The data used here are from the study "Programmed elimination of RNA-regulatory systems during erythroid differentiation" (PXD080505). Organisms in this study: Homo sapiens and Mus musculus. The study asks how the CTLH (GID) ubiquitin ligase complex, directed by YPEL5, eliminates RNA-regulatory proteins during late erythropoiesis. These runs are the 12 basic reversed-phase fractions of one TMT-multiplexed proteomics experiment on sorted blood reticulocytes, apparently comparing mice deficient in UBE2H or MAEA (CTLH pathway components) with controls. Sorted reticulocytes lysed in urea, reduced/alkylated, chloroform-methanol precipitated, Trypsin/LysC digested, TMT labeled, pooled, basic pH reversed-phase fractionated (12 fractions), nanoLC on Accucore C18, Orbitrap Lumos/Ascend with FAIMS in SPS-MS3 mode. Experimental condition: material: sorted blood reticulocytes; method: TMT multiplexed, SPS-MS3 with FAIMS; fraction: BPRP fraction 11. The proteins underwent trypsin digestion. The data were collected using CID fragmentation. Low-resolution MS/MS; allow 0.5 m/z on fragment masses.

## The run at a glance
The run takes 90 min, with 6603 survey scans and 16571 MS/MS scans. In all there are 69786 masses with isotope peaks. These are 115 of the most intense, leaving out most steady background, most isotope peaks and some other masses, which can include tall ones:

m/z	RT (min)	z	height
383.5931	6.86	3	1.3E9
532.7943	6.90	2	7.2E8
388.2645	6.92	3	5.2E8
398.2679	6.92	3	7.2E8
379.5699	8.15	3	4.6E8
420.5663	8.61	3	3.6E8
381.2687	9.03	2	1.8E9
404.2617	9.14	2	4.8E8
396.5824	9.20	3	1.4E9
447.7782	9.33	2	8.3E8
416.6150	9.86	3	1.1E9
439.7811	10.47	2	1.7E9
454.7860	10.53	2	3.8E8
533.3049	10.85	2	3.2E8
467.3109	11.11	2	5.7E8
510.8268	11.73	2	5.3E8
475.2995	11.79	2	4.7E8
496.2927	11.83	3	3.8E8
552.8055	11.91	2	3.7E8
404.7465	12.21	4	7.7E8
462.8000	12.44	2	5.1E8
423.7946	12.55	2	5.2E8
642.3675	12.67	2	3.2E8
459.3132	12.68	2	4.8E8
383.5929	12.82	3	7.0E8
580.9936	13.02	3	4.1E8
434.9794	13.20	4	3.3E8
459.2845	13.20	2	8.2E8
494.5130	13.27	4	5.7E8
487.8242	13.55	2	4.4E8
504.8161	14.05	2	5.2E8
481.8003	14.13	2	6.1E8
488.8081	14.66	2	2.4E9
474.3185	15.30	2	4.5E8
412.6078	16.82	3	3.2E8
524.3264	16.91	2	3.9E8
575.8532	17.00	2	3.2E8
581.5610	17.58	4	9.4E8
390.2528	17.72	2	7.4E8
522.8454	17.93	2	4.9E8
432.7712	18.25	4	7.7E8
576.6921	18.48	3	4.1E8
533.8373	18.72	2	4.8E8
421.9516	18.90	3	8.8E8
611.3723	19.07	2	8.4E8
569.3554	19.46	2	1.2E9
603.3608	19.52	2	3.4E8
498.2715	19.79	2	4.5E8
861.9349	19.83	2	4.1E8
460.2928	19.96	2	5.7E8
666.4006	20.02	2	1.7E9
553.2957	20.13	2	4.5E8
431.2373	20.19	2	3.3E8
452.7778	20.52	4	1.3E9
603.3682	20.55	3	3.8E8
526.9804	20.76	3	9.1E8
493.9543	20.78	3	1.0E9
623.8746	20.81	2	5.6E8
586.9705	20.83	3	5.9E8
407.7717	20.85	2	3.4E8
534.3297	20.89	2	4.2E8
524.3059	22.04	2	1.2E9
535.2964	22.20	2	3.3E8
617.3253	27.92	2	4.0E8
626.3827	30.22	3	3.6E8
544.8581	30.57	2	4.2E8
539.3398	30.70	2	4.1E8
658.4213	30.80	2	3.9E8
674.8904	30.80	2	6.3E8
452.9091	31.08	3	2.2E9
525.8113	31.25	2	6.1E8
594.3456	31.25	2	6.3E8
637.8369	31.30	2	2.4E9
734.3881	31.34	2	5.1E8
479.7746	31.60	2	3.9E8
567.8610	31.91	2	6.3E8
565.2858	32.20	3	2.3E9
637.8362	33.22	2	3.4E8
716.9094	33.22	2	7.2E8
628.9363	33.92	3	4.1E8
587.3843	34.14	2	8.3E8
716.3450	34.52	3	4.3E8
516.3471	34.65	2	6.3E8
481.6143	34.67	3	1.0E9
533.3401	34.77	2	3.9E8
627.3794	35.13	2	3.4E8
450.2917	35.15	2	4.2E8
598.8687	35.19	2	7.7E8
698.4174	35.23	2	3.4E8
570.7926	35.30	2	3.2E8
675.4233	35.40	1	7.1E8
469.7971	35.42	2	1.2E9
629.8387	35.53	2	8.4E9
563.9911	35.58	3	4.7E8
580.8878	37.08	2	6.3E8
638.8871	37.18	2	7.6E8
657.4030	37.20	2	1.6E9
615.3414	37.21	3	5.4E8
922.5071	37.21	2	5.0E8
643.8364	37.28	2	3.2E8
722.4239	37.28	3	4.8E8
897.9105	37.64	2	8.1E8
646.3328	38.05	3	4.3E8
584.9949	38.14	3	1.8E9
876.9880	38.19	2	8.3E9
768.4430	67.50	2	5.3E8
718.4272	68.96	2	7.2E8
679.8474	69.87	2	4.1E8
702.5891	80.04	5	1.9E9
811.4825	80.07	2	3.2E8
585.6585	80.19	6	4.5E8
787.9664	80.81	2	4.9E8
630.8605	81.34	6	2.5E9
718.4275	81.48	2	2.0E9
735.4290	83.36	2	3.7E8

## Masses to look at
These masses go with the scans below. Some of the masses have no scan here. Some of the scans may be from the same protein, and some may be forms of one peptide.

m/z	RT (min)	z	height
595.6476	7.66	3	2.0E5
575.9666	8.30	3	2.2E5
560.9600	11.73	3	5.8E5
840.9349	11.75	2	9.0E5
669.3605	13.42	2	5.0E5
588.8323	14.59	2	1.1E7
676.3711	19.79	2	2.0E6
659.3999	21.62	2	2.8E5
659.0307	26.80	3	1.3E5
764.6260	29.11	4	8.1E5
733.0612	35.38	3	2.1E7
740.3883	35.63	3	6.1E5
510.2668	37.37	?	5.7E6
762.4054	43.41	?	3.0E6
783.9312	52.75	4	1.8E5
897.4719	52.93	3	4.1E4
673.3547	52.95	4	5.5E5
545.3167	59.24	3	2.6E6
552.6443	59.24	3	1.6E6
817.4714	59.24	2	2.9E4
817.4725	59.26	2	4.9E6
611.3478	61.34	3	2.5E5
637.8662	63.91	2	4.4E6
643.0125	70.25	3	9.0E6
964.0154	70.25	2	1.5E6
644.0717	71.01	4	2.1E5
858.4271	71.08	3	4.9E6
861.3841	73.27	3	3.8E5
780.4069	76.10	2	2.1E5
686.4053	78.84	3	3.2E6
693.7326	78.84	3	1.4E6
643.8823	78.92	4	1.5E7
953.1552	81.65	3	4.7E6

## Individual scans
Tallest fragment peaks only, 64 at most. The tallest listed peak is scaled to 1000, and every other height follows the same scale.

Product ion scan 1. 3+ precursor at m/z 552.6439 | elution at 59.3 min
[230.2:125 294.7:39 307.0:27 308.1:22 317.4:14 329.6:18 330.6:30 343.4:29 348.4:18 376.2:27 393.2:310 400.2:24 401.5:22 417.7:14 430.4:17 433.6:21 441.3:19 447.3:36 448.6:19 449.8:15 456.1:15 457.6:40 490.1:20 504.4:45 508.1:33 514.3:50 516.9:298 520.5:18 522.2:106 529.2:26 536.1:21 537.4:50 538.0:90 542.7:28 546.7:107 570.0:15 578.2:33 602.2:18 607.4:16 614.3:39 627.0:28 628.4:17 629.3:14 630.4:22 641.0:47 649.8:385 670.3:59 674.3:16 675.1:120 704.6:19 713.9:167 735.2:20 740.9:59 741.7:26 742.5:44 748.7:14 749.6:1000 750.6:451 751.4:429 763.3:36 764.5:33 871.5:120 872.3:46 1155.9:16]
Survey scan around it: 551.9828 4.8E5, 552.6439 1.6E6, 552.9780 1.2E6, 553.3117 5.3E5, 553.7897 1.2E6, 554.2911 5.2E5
Best match: [+229.1629]-SLAQLENLC[+57.0215]K[+229.1629] and a sodium ion in place of a proton (+21.982 Da), position not fixed by the fragments (40%)
Protein: Exportin-7 (Xpo7, Q9EPK7), if the peptide is right
Marked peaks:
376.2	y1
447.3	b6++
504.4	b7++
514.3	y6++
546.7	parent-H2O+++
641.0	b9++
742.5	b5
763.3	y4

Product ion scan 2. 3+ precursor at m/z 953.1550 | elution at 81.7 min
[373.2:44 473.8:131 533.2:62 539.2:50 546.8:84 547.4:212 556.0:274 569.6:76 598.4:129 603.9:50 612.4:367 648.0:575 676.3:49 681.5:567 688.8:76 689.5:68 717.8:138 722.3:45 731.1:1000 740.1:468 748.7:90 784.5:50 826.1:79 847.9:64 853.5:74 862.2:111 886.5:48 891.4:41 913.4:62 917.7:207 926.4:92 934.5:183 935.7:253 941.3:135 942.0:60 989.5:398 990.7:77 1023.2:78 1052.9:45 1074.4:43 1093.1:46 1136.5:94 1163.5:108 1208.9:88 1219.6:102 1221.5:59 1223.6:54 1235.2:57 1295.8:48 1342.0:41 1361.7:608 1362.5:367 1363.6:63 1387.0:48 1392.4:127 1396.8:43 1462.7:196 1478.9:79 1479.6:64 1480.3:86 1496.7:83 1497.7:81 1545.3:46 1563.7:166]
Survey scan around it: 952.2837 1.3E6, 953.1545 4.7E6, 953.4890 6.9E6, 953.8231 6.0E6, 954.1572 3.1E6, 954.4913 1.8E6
Best match: [+229.1629]-GHN[+0.9840]GWVTQIATTPQFPDMILSASR (90%)
Protein: Small ribosomal subunit protein RACK1 (Rack1, P68040)
Marked peaks:
533.2	y5
539.2	b3
556.0	b8++
612.4	b9++
648.0	b10++
681.5	y12++
740.1	b12-H2O++
748.7	b12++
926.4	b15-NH3++ or b15-H2O++
989.5	y9
990.7	y9 M+1
1136.5	y10
1163.5	b19++
1219.6	b20++
1223.6	b9
1361.7	y12
1362.5	y12 M+1
1462.7	y13
1496.7	b12
1497.7	b12 M+1
1563.7	y14

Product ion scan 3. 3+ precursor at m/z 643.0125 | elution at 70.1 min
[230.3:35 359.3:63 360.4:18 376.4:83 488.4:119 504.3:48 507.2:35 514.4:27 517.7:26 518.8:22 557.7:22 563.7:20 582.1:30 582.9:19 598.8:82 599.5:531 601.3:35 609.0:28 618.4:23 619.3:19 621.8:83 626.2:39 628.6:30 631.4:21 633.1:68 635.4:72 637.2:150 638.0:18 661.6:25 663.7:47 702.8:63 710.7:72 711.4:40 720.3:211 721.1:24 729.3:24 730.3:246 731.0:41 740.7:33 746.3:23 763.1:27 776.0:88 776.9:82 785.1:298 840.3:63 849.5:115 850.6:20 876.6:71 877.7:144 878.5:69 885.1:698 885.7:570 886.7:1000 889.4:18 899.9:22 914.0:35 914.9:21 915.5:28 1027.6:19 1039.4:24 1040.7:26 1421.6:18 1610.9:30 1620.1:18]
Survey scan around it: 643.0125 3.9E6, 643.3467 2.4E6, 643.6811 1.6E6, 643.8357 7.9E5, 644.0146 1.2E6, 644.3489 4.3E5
Best match: [+229.1629]-EELEGLIQEQMK[+229.1629] and a sodium ion in place of a proton (+21.982 Da), position not fixed by the fragments (85%)
Protein: Beta-adducin (Add2, Q9QYB8)
Marked peaks:
376.4	y1
488.4	b2
514.4	y6++
599.5	y8++
601.3	b3
618.4	y3-NH3
635.4	y3
637.2	parent-H2O+++
720.3	y10++
730.3	b4
776.0	y11-H2O++
785.1	y11++
1027.6	y6

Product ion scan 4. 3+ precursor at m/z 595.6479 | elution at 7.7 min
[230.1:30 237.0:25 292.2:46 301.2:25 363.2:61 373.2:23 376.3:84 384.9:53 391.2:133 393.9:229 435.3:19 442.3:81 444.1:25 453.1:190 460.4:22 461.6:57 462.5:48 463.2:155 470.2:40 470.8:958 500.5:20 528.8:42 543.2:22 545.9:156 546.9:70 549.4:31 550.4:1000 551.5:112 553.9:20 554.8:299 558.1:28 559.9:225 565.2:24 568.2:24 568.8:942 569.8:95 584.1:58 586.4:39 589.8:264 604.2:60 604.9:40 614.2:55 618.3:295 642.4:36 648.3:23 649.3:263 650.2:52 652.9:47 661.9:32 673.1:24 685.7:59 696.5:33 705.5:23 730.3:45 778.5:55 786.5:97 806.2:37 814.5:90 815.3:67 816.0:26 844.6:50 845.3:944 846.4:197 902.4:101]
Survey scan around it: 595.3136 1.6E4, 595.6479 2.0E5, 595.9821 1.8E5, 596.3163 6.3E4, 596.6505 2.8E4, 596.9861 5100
Best match: [+229.1629]-ANSGGGGDGPHVSSK[+229.1629] (99%)
Protein: RNA-binding protein 33 (Rbm33, Q9CXK9)
Marked peaks:
301.2	b1
376.3	y1
393.9	y5++
442.3	y6++
463.2	y2
470.8	y7++
550.4	y3
551.5	y3 M+1
559.9	b11-H2O++
568.8	b11++
589.8	parent-H2O+++
618.3	b12++
642.4	y12++
649.3	y4
650.2	y4 M+1
661.9	b13++
705.5	b14++
730.3	b7
786.5	y5
845.3	b8
846.4	b8 M+1
902.4	b9

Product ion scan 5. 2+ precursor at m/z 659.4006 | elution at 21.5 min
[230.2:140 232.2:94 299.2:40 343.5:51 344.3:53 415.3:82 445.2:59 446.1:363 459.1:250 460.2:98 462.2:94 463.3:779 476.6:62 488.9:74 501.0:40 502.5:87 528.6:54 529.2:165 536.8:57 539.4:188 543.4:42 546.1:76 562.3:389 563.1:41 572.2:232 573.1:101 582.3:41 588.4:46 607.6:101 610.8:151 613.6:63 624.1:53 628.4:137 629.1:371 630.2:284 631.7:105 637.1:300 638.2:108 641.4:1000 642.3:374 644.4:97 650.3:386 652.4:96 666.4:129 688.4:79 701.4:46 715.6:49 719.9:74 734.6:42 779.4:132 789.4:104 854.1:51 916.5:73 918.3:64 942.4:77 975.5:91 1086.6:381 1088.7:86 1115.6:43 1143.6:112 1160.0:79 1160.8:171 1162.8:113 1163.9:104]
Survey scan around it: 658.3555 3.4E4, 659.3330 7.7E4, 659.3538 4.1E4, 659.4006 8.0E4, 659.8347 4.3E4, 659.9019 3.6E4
Best match: [+229.1629]-LGEHLYK[+229.1629] (90%)
Protein: Transportin-3 (Tnpo3, Q6P2B1)
Marked peaks:
529.2	b3
539.4	y2
650.3	parent-H2O++
652.4	y3
666.4	b4
779.4	b5
789.4	y4
942.4	b6
975.5	y6

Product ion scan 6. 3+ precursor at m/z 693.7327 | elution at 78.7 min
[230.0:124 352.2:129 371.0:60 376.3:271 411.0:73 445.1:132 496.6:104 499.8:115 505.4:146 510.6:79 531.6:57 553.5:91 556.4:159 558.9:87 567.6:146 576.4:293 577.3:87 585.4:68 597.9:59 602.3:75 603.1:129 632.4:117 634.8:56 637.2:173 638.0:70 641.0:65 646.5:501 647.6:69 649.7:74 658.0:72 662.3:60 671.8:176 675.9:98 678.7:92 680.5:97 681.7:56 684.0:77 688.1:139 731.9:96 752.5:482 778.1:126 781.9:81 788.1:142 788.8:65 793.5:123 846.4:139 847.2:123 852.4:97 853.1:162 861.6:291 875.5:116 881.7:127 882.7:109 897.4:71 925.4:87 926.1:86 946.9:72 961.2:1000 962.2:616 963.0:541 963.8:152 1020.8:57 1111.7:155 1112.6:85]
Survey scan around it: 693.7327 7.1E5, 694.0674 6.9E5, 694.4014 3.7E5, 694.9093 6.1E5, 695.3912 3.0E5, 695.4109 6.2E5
Best match: unidentified

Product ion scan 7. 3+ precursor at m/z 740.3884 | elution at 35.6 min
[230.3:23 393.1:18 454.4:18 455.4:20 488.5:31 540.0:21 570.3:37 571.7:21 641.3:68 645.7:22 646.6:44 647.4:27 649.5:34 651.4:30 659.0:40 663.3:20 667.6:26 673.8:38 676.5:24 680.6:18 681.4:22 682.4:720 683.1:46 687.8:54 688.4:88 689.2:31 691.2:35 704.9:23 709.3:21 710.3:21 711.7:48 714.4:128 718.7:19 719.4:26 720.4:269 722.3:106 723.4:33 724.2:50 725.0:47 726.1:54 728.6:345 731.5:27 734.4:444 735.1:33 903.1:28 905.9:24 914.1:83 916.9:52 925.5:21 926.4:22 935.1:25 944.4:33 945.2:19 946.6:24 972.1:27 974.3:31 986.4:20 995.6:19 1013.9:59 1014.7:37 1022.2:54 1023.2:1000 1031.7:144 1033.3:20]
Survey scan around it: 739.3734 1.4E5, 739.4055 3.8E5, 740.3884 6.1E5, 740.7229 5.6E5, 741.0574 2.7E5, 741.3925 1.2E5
Best match: no reliable match

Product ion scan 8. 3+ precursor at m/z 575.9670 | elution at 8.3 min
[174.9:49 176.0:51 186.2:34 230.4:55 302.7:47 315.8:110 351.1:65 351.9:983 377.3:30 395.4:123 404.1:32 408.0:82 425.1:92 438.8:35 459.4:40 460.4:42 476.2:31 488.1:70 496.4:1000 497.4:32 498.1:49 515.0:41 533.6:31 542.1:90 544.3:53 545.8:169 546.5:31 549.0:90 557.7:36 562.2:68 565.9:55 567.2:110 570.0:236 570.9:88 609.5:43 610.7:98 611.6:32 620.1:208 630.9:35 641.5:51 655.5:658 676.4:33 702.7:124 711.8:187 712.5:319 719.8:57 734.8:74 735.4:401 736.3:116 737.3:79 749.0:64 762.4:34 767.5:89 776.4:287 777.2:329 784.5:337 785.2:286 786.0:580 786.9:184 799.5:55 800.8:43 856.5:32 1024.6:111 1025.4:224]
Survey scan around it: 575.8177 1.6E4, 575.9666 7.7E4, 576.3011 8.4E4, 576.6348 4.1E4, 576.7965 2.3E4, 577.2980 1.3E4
Best match: [+229.1629]-K[+229.1629]DSSDSC[+57.0215]AIER (95%)
Protein: TGF-beta-activated kinase 1 and MAP3K7-binding protein 3 (Tab3, Q571K4)
Marked peaks:
315.8	y5-H2O++
351.9	b2++
395.4	b3++
496.4	b5++
620.1	b7++
655.5	b8++
702.7	b2
711.8	b9++
735.4	y6
736.3	y6 M+1
767.5	b10-H2O++
776.4	b10++
1024.6	y9

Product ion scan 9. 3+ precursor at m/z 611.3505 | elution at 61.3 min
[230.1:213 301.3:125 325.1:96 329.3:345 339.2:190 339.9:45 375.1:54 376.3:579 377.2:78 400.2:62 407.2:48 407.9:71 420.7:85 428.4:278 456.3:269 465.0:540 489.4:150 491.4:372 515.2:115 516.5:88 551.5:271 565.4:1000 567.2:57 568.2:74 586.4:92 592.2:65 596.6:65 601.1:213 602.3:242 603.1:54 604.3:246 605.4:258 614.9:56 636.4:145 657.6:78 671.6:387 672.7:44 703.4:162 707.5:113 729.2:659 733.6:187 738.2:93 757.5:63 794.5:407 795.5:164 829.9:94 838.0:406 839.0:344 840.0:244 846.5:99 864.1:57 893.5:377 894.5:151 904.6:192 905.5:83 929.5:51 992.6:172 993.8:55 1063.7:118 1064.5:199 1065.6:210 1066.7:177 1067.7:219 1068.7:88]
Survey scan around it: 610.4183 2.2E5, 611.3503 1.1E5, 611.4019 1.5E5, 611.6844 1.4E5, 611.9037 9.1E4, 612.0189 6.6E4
Best match: [+229.1629]-VDLGGFAGLFDLK[+229.1629] + a sodium ion in place of a proton (+21.982 Da) (site open) (90%)
Protein: Trifunctional purine biosynthetic protein adenosine-3 (Gart, Q64737)
Marked peaks:
301.3	a1
329.3	b1
376.3	y1
377.2	y1 M+1
420.7	b6++
456.3	b7++
489.4	y2
586.4	y3-H2O
604.3	y3
605.4	parent-H2O+++
614.9	b10++
636.4	b4
729.2	b12++
846.5	y5-H2O
992.6	y7

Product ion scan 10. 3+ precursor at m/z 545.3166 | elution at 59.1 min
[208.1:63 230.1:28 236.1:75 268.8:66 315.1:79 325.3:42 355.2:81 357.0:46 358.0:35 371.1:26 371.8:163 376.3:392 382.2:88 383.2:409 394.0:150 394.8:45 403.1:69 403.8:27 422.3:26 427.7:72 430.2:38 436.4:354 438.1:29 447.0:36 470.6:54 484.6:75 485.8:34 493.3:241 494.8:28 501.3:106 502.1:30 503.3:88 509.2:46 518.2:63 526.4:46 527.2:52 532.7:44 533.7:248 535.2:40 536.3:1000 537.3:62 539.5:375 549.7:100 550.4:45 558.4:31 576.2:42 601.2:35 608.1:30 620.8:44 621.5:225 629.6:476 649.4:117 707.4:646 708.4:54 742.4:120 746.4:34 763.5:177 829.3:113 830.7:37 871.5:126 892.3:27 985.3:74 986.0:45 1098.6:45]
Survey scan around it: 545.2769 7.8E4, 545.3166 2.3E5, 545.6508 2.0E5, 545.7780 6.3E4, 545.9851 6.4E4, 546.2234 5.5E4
Best match: [+229.1629]-SLAQLENLC[+57.0215]K[+229.1629] (99%)
Protein: Exportin-7 (Xpo7, Q9EPK7)
Marked peaks:
325.3	y3++
371.8	b5++
376.3	y1
382.2	y4++
436.4	b6++
447.0	y5++
493.3	b7++
501.3	b3
503.3	y6++
536.3	y2
537.3	y2 M+1
539.5	parent-H2O+++
549.7	b8++
629.6	b9++ or b4
649.4	y3
742.4	b5
763.5	y4
871.5	b6
1098.6	b8

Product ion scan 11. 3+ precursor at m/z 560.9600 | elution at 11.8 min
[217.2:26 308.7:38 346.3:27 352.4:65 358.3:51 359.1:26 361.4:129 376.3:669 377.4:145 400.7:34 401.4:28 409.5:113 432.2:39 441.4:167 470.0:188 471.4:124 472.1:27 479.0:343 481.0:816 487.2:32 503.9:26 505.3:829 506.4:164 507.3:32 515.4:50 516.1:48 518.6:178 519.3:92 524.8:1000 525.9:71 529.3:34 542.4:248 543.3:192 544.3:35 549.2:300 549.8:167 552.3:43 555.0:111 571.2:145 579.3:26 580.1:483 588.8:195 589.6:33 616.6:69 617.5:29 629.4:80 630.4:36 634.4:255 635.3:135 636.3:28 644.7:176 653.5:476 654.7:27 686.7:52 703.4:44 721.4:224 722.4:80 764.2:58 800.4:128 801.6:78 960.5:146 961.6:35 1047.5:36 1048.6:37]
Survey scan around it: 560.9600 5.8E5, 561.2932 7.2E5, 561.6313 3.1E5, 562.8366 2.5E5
Best match: [+229.1629]-QLASGNC[+57.0215]SEEK[+229.1629] (99%)
Protein: RING finger protein 214 (Rnf214, Q8BFU3)
Marked peaks:
361.4	y4++
376.3	y1
377.4	y1 M+1
400.7	b6++
441.4	y5++
471.4	b2
481.0	b7++
487.2	y2-H2O
505.3	y2
506.4	y2 M+1
515.4	b8-H2O++
542.4	b3
555.0	parent-H2O+++
580.1	b9-H2O++
588.8	b9++
629.4	b4
630.4	b4 M+1
634.4	y3
635.3	y3 M+1
653.5	b10++
703.4	y4-H2O
721.4	y4
722.4	y4 M+1
800.4	b6
801.6	b6 M+1
960.5	b7
961.6	b7 M+1
1047.5	b8

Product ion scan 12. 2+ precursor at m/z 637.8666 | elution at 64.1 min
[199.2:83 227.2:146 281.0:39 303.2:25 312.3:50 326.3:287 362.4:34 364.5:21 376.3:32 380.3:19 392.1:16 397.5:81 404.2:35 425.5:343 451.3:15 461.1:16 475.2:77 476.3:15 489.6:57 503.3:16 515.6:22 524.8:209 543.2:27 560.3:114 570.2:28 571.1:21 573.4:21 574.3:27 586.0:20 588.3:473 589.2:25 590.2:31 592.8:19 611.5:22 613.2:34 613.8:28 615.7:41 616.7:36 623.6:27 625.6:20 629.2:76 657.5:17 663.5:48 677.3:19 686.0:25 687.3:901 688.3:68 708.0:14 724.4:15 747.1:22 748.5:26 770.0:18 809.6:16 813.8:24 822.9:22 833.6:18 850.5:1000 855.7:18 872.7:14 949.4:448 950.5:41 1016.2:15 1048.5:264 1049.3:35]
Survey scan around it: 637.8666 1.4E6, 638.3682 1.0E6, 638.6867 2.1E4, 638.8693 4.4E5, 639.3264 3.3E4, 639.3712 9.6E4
Best match: not identified

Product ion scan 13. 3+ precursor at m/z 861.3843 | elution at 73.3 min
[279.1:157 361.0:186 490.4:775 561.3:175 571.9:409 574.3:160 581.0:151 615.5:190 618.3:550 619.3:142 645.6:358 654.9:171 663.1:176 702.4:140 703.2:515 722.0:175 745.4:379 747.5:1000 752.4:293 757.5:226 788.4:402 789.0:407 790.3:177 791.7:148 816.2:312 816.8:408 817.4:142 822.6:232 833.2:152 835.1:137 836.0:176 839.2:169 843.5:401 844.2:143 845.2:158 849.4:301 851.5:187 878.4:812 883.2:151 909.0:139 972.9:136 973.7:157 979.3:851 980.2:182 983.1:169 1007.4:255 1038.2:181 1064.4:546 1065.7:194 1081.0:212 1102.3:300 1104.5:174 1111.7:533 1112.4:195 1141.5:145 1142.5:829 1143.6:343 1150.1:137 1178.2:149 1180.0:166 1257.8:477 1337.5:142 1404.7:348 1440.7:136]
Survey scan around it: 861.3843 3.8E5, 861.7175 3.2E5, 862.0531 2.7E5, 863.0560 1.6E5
Best match: [+229.1629]-LVGDMAYYDFNGEMEQEADR (99%)
Protein: Beta-adducin (Add2, Q9QYB8)
Marked peaks:
361.0	y3
490.4	y4
618.3	y5
619.3	y5 M+1
663.1	y11++
703.2	b10++
745.4	b5
747.5	y6
788.4	b12++
878.4	y7
979.3	b7
980.2	b7 M+1
983.1	b15++
1007.4	y8
1038.2	b16-H2O++
1064.4	y9
1111.7	b17++
1142.5	b8
1143.6	b8 M+1
1257.8	b9
1404.7	b10
1440.7	y12

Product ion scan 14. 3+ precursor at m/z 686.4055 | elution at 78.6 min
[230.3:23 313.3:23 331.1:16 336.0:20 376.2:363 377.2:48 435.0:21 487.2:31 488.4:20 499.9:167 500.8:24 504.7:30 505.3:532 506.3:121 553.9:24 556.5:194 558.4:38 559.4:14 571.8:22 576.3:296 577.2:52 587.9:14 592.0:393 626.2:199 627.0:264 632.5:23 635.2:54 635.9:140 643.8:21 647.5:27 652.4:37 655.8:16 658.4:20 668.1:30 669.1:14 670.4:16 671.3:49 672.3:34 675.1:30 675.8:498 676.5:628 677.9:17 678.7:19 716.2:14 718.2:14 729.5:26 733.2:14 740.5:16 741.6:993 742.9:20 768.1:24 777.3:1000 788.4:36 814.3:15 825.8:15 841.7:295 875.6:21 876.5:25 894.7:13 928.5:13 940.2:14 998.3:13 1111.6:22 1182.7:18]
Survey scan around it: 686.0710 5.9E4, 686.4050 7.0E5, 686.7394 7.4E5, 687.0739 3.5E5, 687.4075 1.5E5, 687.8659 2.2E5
Best match: [+229.1629]-SAGPQSQLLASVIAEK[+229.1629] (99%)
Protein: Beta-adducin (Add2, Q9QYB8)
Marked peaks:
376.2	y1
377.2	y1 M+1
499.9	b8++
505.3	y2
506.3	y2 M+1
556.5	b9++
558.4	y3-H2O
559.4	y3-H2O M+1
576.3	y3
577.2	y3 M+1
592.0	b10++
626.2	b11-H2O++
652.4	b5-H2O
675.8	b12-H2O++
729.5	a6
741.6	b13++
768.1	b14-H2O++
777.3	b14++
788.4	y5
841.7	b15++
875.6	y6
1111.6	b9

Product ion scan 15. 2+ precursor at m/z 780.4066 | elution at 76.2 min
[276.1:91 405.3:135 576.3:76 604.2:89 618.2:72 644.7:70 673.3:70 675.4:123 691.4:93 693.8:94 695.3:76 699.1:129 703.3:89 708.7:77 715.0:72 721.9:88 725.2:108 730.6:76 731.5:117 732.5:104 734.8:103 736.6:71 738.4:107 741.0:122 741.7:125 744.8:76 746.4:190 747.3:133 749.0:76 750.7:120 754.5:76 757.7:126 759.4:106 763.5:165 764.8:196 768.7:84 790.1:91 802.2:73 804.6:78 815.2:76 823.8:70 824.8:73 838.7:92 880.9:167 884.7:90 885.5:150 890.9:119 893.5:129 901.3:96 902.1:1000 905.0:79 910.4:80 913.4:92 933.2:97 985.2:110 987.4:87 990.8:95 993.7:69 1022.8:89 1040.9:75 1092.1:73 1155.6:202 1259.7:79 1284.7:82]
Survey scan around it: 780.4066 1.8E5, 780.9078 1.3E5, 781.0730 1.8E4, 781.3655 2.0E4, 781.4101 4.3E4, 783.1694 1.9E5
Best match: [+229.1629]-AFQVAFFDETR (90%)
Protein: WD repeat-containing protein 90 (Wdr90, Q6ZPG2)
Marked peaks:
276.1	y2
405.3	y3
576.3	b3
675.4	b4
746.4	b5
885.5	y7
893.5	b6
1155.6	b8
1259.7	y10
1284.7	b9

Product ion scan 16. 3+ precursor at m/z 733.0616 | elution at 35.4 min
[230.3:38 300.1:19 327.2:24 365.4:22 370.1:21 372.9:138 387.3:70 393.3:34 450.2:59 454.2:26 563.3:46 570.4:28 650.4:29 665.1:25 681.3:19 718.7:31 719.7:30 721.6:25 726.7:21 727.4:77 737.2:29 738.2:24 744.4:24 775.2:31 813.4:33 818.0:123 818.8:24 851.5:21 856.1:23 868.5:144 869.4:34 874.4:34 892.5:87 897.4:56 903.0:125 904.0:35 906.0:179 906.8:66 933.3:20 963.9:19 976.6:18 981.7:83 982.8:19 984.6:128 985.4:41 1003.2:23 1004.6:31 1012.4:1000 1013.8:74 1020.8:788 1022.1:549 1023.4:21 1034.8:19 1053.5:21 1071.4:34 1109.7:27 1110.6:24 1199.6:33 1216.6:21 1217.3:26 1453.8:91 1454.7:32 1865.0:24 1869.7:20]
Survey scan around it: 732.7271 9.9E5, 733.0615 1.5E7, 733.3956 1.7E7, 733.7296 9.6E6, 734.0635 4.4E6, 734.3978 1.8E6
Best match: [+229.1629]-YGISSMIQSQEK[+229.1629]PDR (99%)
Protein: Aspartate--tRNA ligase, cytoplasmic (Dars1, Q922B2)
Marked peaks:
365.4	a1
370.1	y3-NH3
372.9	y4++
387.3	y3
393.3	b1
450.2	b2
563.3	b3
650.4	b4
744.4	y4
818.0	y12++
868.5	b6
869.4	b6 M+1
874.4	y13++
903.0	y14++
906.0	b12++
981.7	b7
982.8	b7 M+1
984.6	y6-NH3
1003.2	b14-H2O++
1012.4	b14++
1109.7	b8
1110.6	b8 M+1
1199.6	y8-NH3
1216.6	y8
1453.8	b11
1454.7	b11 M+1

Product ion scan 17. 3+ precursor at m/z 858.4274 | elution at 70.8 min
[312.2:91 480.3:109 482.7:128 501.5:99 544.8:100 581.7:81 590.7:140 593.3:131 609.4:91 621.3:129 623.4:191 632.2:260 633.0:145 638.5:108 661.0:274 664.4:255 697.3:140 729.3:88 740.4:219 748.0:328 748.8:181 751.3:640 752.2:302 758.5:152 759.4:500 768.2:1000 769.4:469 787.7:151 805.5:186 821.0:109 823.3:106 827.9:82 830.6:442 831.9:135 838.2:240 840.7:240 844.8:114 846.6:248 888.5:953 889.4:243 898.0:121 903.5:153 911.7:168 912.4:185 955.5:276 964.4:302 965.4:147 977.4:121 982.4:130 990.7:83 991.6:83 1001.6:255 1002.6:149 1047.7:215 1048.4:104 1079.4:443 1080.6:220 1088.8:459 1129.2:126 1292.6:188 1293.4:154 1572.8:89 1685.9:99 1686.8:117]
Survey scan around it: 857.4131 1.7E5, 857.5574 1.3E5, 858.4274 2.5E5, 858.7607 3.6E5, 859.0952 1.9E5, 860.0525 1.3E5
Best match: [+229.1629]-GSSC[+57.0215]FPVDTTGFSLHSAIYAAR (99%)
Protein: Beta-adducin (Add2, Q9QYB8)
Marked peaks:
480.3	y4
501.5	y9++
544.8	y10++
593.3	y5
609.4	y11-H2O++
621.3	b4
661.0	b11-H2O++
664.4	y6
697.3	y13++
748.0	y14++
751.3	y7
752.2	y7 M+1
768.2	b5
769.4	b5 M+1
805.5	y15++
888.5	y8
889.4	y8 M+1
903.5	y17++
912.4	b15++
955.5	b16++
964.4	b7
965.4	b7 M+1
977.4	y18++
990.7	b17++
1001.6	y9
1002.6	y9 M+1
1047.7	b18++
1079.4	b8
1080.6	b8 M+1
1088.8	y10
1129.2	b19++
1292.6	y12
1293.4	y12 M+1
1572.8	b13
1685.9	b14
1686.8	b14 M+1

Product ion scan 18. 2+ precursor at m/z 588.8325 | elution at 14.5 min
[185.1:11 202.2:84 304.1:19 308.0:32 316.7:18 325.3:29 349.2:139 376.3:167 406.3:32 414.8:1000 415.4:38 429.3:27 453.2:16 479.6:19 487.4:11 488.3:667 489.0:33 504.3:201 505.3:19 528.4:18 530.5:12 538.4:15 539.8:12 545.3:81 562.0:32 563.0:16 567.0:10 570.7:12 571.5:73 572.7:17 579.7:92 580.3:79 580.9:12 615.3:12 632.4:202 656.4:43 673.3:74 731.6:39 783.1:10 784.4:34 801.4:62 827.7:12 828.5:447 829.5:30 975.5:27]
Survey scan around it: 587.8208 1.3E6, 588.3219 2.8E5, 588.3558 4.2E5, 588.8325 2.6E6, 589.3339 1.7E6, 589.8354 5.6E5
Best match: SNFPVQQK[+229.1629] (99%)
Protein: Trifunctional purine biosynthetic protein adenosine-3 (Gart, Q64737)
Marked peaks:
202.2	b2
349.2	b3
376.3	y1
414.8	y5++
488.3	y6++
504.3	y2
505.3	y2 M+1
545.3	b5 or y7++
579.7	parent-H2O++
632.4	y3
656.4	b6-NH3
673.3	b6
731.6	y4
784.4	b7-NH3
801.4	b7
828.5	y5
829.5	y5 M+1
975.5	y6

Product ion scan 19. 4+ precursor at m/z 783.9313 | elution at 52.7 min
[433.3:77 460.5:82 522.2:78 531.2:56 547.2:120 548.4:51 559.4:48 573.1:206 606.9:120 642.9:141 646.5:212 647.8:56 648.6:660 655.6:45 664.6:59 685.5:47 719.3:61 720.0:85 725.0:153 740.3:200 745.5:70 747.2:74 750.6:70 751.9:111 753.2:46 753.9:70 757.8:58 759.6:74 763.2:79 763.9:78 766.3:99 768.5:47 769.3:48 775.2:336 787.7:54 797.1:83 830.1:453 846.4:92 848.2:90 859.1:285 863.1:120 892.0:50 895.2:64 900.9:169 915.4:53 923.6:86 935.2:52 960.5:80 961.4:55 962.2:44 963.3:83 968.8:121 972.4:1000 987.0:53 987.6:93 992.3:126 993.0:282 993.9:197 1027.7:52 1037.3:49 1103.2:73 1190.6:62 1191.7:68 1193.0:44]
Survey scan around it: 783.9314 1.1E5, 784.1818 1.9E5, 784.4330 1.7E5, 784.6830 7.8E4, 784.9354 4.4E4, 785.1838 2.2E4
Best match: [+229.1629]-TEVSEANTEPEPVK[+229.1629]PEGLVVNGK[+229.1629] and a sodium ion in place of a proton (+21.982 Da), position not fixed by the fragments (90%)
Protein: Beta-adducin (Add2, Q9QYB8)
Marked peaks:
433.3	y2
547.2	y3
548.4	y3 M+1
559.4	b3
573.1	y12+++
646.5	y4 or b4
648.6	y14+++
745.5	y5
775.2	b5
830.1	y19+++
846.4	b6
859.1	y12++ or y20+++
923.6	y13++
960.5	b7
961.4	b7 M+1
972.4	y14++
1190.6	b9

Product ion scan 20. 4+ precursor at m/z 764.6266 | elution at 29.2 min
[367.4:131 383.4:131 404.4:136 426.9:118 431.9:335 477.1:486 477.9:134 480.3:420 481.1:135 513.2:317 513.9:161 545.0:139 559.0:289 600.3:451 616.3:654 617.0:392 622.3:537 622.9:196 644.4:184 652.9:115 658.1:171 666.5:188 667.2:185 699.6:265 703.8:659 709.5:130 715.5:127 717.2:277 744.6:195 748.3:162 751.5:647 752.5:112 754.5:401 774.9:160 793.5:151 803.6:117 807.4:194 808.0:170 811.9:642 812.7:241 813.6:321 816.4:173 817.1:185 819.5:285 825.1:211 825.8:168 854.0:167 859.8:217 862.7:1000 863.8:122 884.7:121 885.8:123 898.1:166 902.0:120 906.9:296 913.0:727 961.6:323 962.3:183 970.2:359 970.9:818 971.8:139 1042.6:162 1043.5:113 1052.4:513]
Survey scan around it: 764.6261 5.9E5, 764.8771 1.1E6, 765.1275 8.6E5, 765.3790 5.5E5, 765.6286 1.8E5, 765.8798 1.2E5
Best match: [+229.1629]-HLPSEC[+57.0215]YDTTDTYGNK[+229.1629]DPVAASR (99%)
Protein: tRNA wybutosine-synthesizing protein 5 (Tyw5, A2RSX7)
Marked peaks:
367.4	b1
404.4	y4
480.3	b2
559.0	b7++
600.3	y6
616.3	b8++
622.3	y10++
703.8	y11++
715.5	y7
754.5	y12++
774.9	b11++
793.5	b5
811.9	y13++
862.7	y14++
906.9	b13++
913.0	y15++
970.9	y16++
1052.4	y17++

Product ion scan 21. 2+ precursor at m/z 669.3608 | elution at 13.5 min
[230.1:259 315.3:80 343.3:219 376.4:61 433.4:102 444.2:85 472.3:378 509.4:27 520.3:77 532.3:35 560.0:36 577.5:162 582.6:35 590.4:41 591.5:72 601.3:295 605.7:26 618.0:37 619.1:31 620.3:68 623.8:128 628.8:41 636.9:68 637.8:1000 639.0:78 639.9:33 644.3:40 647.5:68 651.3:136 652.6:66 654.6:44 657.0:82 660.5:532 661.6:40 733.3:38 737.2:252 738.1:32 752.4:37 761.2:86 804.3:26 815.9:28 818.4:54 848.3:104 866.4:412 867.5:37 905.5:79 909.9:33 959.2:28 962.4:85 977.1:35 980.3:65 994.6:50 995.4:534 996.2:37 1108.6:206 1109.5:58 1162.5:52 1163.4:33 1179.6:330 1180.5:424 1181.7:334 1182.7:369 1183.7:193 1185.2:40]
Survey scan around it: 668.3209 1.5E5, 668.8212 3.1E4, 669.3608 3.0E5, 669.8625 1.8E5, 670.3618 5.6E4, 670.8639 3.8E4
Best match: [+229.1629]-LEEC[+57.0215]GSGK[+229.1629] (99%)
Protein: A-kinase anchor protein 13 (Akap13, E9Q394)
Marked peaks:
315.3	a1
343.3	b1
376.4	y1
433.4	y2
444.2	a2
472.3	b2
520.3	y3
577.5	y4
601.3	b3
660.5	parent-H2O++
737.2	y5
738.1	y5 M+1
761.2	b4
818.4	b5
848.3	y6-H2O
866.4	y6
867.5	y6 M+1
905.5	b6
962.4	b7
995.4	y7

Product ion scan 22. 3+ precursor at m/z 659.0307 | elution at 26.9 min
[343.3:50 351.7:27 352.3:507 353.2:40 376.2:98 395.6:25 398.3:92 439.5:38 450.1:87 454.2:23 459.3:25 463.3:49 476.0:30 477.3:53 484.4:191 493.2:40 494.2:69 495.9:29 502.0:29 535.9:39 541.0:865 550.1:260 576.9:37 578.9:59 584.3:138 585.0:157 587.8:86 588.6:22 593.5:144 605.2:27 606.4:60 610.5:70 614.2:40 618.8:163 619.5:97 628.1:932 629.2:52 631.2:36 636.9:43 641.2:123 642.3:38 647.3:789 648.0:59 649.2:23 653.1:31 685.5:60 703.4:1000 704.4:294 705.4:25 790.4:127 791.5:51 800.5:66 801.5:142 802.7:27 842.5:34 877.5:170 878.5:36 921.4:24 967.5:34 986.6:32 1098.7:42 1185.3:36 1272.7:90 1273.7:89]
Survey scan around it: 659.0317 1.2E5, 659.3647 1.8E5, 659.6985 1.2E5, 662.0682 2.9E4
Best match: [+229.1629]-VETQNPSLSSPETK[+229.1629] (99%)
Protein: A-kinase anchor protein 13 (Akap13, E9Q394)
Marked peaks:
352.3	y4++
376.2	y1
459.3	y2-H2O
477.3	y2
484.4	b7-H2O++
495.9	y7++
541.0	b8-H2O++
550.1	b8++
584.3	b9-H2O++
587.8	y9++
593.5	b9++
606.4	y3
628.1	b10-H2O++
703.4	y4
704.4	y4 M+1
790.4	y5
800.5	b13++
801.5	b5
877.5	y6
878.5	y6 M+1
967.5	b7-H2O
1098.7	b8
1272.7	b10
1273.7	b10 M+1

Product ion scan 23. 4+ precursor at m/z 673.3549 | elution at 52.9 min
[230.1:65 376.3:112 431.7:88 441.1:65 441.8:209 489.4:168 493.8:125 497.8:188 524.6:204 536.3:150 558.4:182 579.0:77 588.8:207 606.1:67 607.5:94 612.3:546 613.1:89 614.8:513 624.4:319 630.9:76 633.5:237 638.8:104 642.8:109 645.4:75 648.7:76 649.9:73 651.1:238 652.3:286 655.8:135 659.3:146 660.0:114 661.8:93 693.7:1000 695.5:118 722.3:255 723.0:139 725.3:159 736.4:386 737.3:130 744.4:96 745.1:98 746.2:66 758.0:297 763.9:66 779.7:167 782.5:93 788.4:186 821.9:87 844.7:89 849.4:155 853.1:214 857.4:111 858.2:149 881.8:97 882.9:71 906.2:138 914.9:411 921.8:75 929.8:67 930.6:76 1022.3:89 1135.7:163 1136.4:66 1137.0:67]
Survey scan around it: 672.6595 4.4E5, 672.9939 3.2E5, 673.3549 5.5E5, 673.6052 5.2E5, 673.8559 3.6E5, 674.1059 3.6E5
Best match: [+229.1629]-APVDIHDAQAAAADEHLSIC[+57.0215]K[+229.1629] (99%)
Protein: TGF-beta-activated kinase 1 and MAP3K7-binding protein 3 (Tab3, Q571K4)
Marked peaks:
376.3	y1
431.7	b6++
489.4	b7++
493.8	y6++
536.3	y2
558.4	y7++
588.8	b9++
612.3	b4
613.1	b4 M+1
614.8	b16+++
624.4	b10++
660.0	b11++
693.7	y17+++
695.5	b12++
725.3	b5
736.4	y4
737.3	y4 M+1
758.0	y12++
788.4	b14++
821.9	y13++
849.4	y5
853.1	b15++
857.4	y14++
914.9	y15++
921.8	b16++

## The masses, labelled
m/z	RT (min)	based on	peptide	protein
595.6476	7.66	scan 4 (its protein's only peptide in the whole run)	[+229.1629]-ANSGGGGDGPHVSSK[+229.1629]	Rbm33 (rests on one peptide)
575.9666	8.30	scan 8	[+229.1629]-K[+229.1629]DSSDSC[+57.0215]AIER	Tab3
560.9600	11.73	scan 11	[+229.1629]-QLASGNC[+57.0215]SEEK[+229.1629]	Rnf214
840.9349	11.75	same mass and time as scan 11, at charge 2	[+229.1629]-QLASGNC[+57.0215]SEEK[+229.1629]	Rnf214
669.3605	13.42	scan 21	[+229.1629]-LEEC[+57.0215]GSGK[+229.1629]	Akap13
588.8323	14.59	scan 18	SNFPVQQK[+229.1629]	Gart
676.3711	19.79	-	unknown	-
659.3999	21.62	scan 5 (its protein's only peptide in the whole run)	[+229.1629]-LGEHLYK[+229.1629]	Tnpo3 (rests on one peptide)
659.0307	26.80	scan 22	[+229.1629]-VETQNPSLSSPETK[+229.1629]	Akap13
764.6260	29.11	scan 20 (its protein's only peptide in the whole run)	[+229.1629]-HLPSEC[+57.0215]YDTTDTYGNK[+229.1629]DPVAASR	Tyw5 (rests on one peptide)
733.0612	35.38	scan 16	[+229.1629]-YGISSMIQSQEK[+229.1629]PDR	Dars1
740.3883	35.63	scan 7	unknown	-
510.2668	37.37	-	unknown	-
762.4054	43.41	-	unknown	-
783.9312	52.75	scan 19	[+229.1629]-TEVSEANTEPEPVK[+229.1629]PEGLVVNGK[+229.1629] + a sodium ion in place of a proton (+21.982 Da) (site open)	Add2
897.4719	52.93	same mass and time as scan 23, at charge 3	[+229.1629]-APVDIHDAQAAAADEHLSIC[+57.0215]K[+229.1629]	Tab3
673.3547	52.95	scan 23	[+229.1629]-APVDIHDAQAAAADEHLSIC[+57.0215]K[+229.1629]	Tab3
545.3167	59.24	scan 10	[+229.1629]-SLAQLENLC[+57.0215]K[+229.1629]	Xpo7
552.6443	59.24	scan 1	[+229.1629]-SLAQLENLC[+57.0215]K[+229.1629] plus a sodium ion in place of a proton (+21.982 Da), site not determined (only a guess)	Xpo7, if the peptide is right
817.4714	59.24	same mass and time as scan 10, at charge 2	[+229.1629]-SLAQLENLC[+57.0215]K[+229.1629]	Xpo7
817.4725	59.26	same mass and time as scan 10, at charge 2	[+229.1629]-SLAQLENLC[+57.0215]K[+229.1629]	Xpo7
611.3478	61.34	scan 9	[+229.1629]-VDLGGFAGLFDLK[+229.1629] plus a sodium ion in place of a proton (+21.982 Da), site not determined	Gart
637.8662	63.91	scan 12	unknown	-
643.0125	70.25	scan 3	[+229.1629]-EELEGLIQEQMK[+229.1629] plus a sodium ion in place of a proton (+21.982 Da), site not determined	Add2
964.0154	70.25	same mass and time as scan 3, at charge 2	[+229.1629]-EELEGLIQEQMK[+229.1629], carrying a sodium ion in place of a proton (+21.982 Da) at an undetermined site	Add2
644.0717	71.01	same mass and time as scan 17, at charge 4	[+229.1629]-GSSC[+57.0215]FPVDTTGFSLHSAIYAAR	Add2
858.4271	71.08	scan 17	[+229.1629]-GSSC[+57.0215]FPVDTTGFSLHSAIYAAR	Add2
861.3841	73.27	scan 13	[+229.1629]-LVGDMAYYDFNGEMEQEADR	Add2
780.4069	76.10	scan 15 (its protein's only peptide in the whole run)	[+229.1629]-AFQVAFFDETR	Wdr90 (rests on one peptide)
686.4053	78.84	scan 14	[+229.1629]-SAGPQSQLLASVIAEK[+229.1629]	Add2
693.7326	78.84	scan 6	unknown	-
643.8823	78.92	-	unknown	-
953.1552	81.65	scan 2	[+229.1629]-GHN[+0.9840]GWVTQIATTPQFPDMILSASR	Rack1

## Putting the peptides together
- Scans 3, 13, 14, 17 and 19: 5 peptides of Beta-adducin (Add2, Q9QYB8). These scans cover residues 65-76, 198-219, 252-271, 512-527 and 629-651 of its 725 residues.
- Scans 8 and 23: 2 peptides of TGF-beta-activated kinase 1 and MAP3K7-binding protein 3 (Tab3, Q571K4). These scans cover residues 633-643 and 654-674 of its 716 residues.
- Scans 9 and 18: 2 peptides of Trifunctional purine biosynthetic protein adenosine-3 (Gart, Q64737). These scans cover residues 468-480 and 799-806 of its 1010 residues.
- Scans 21 and 22: 2 peptides of A-kinase anchor protein 13 (Akap13, E9Q394). These scans cover residues 674-681 and 1244-1257 of its 2776 residues.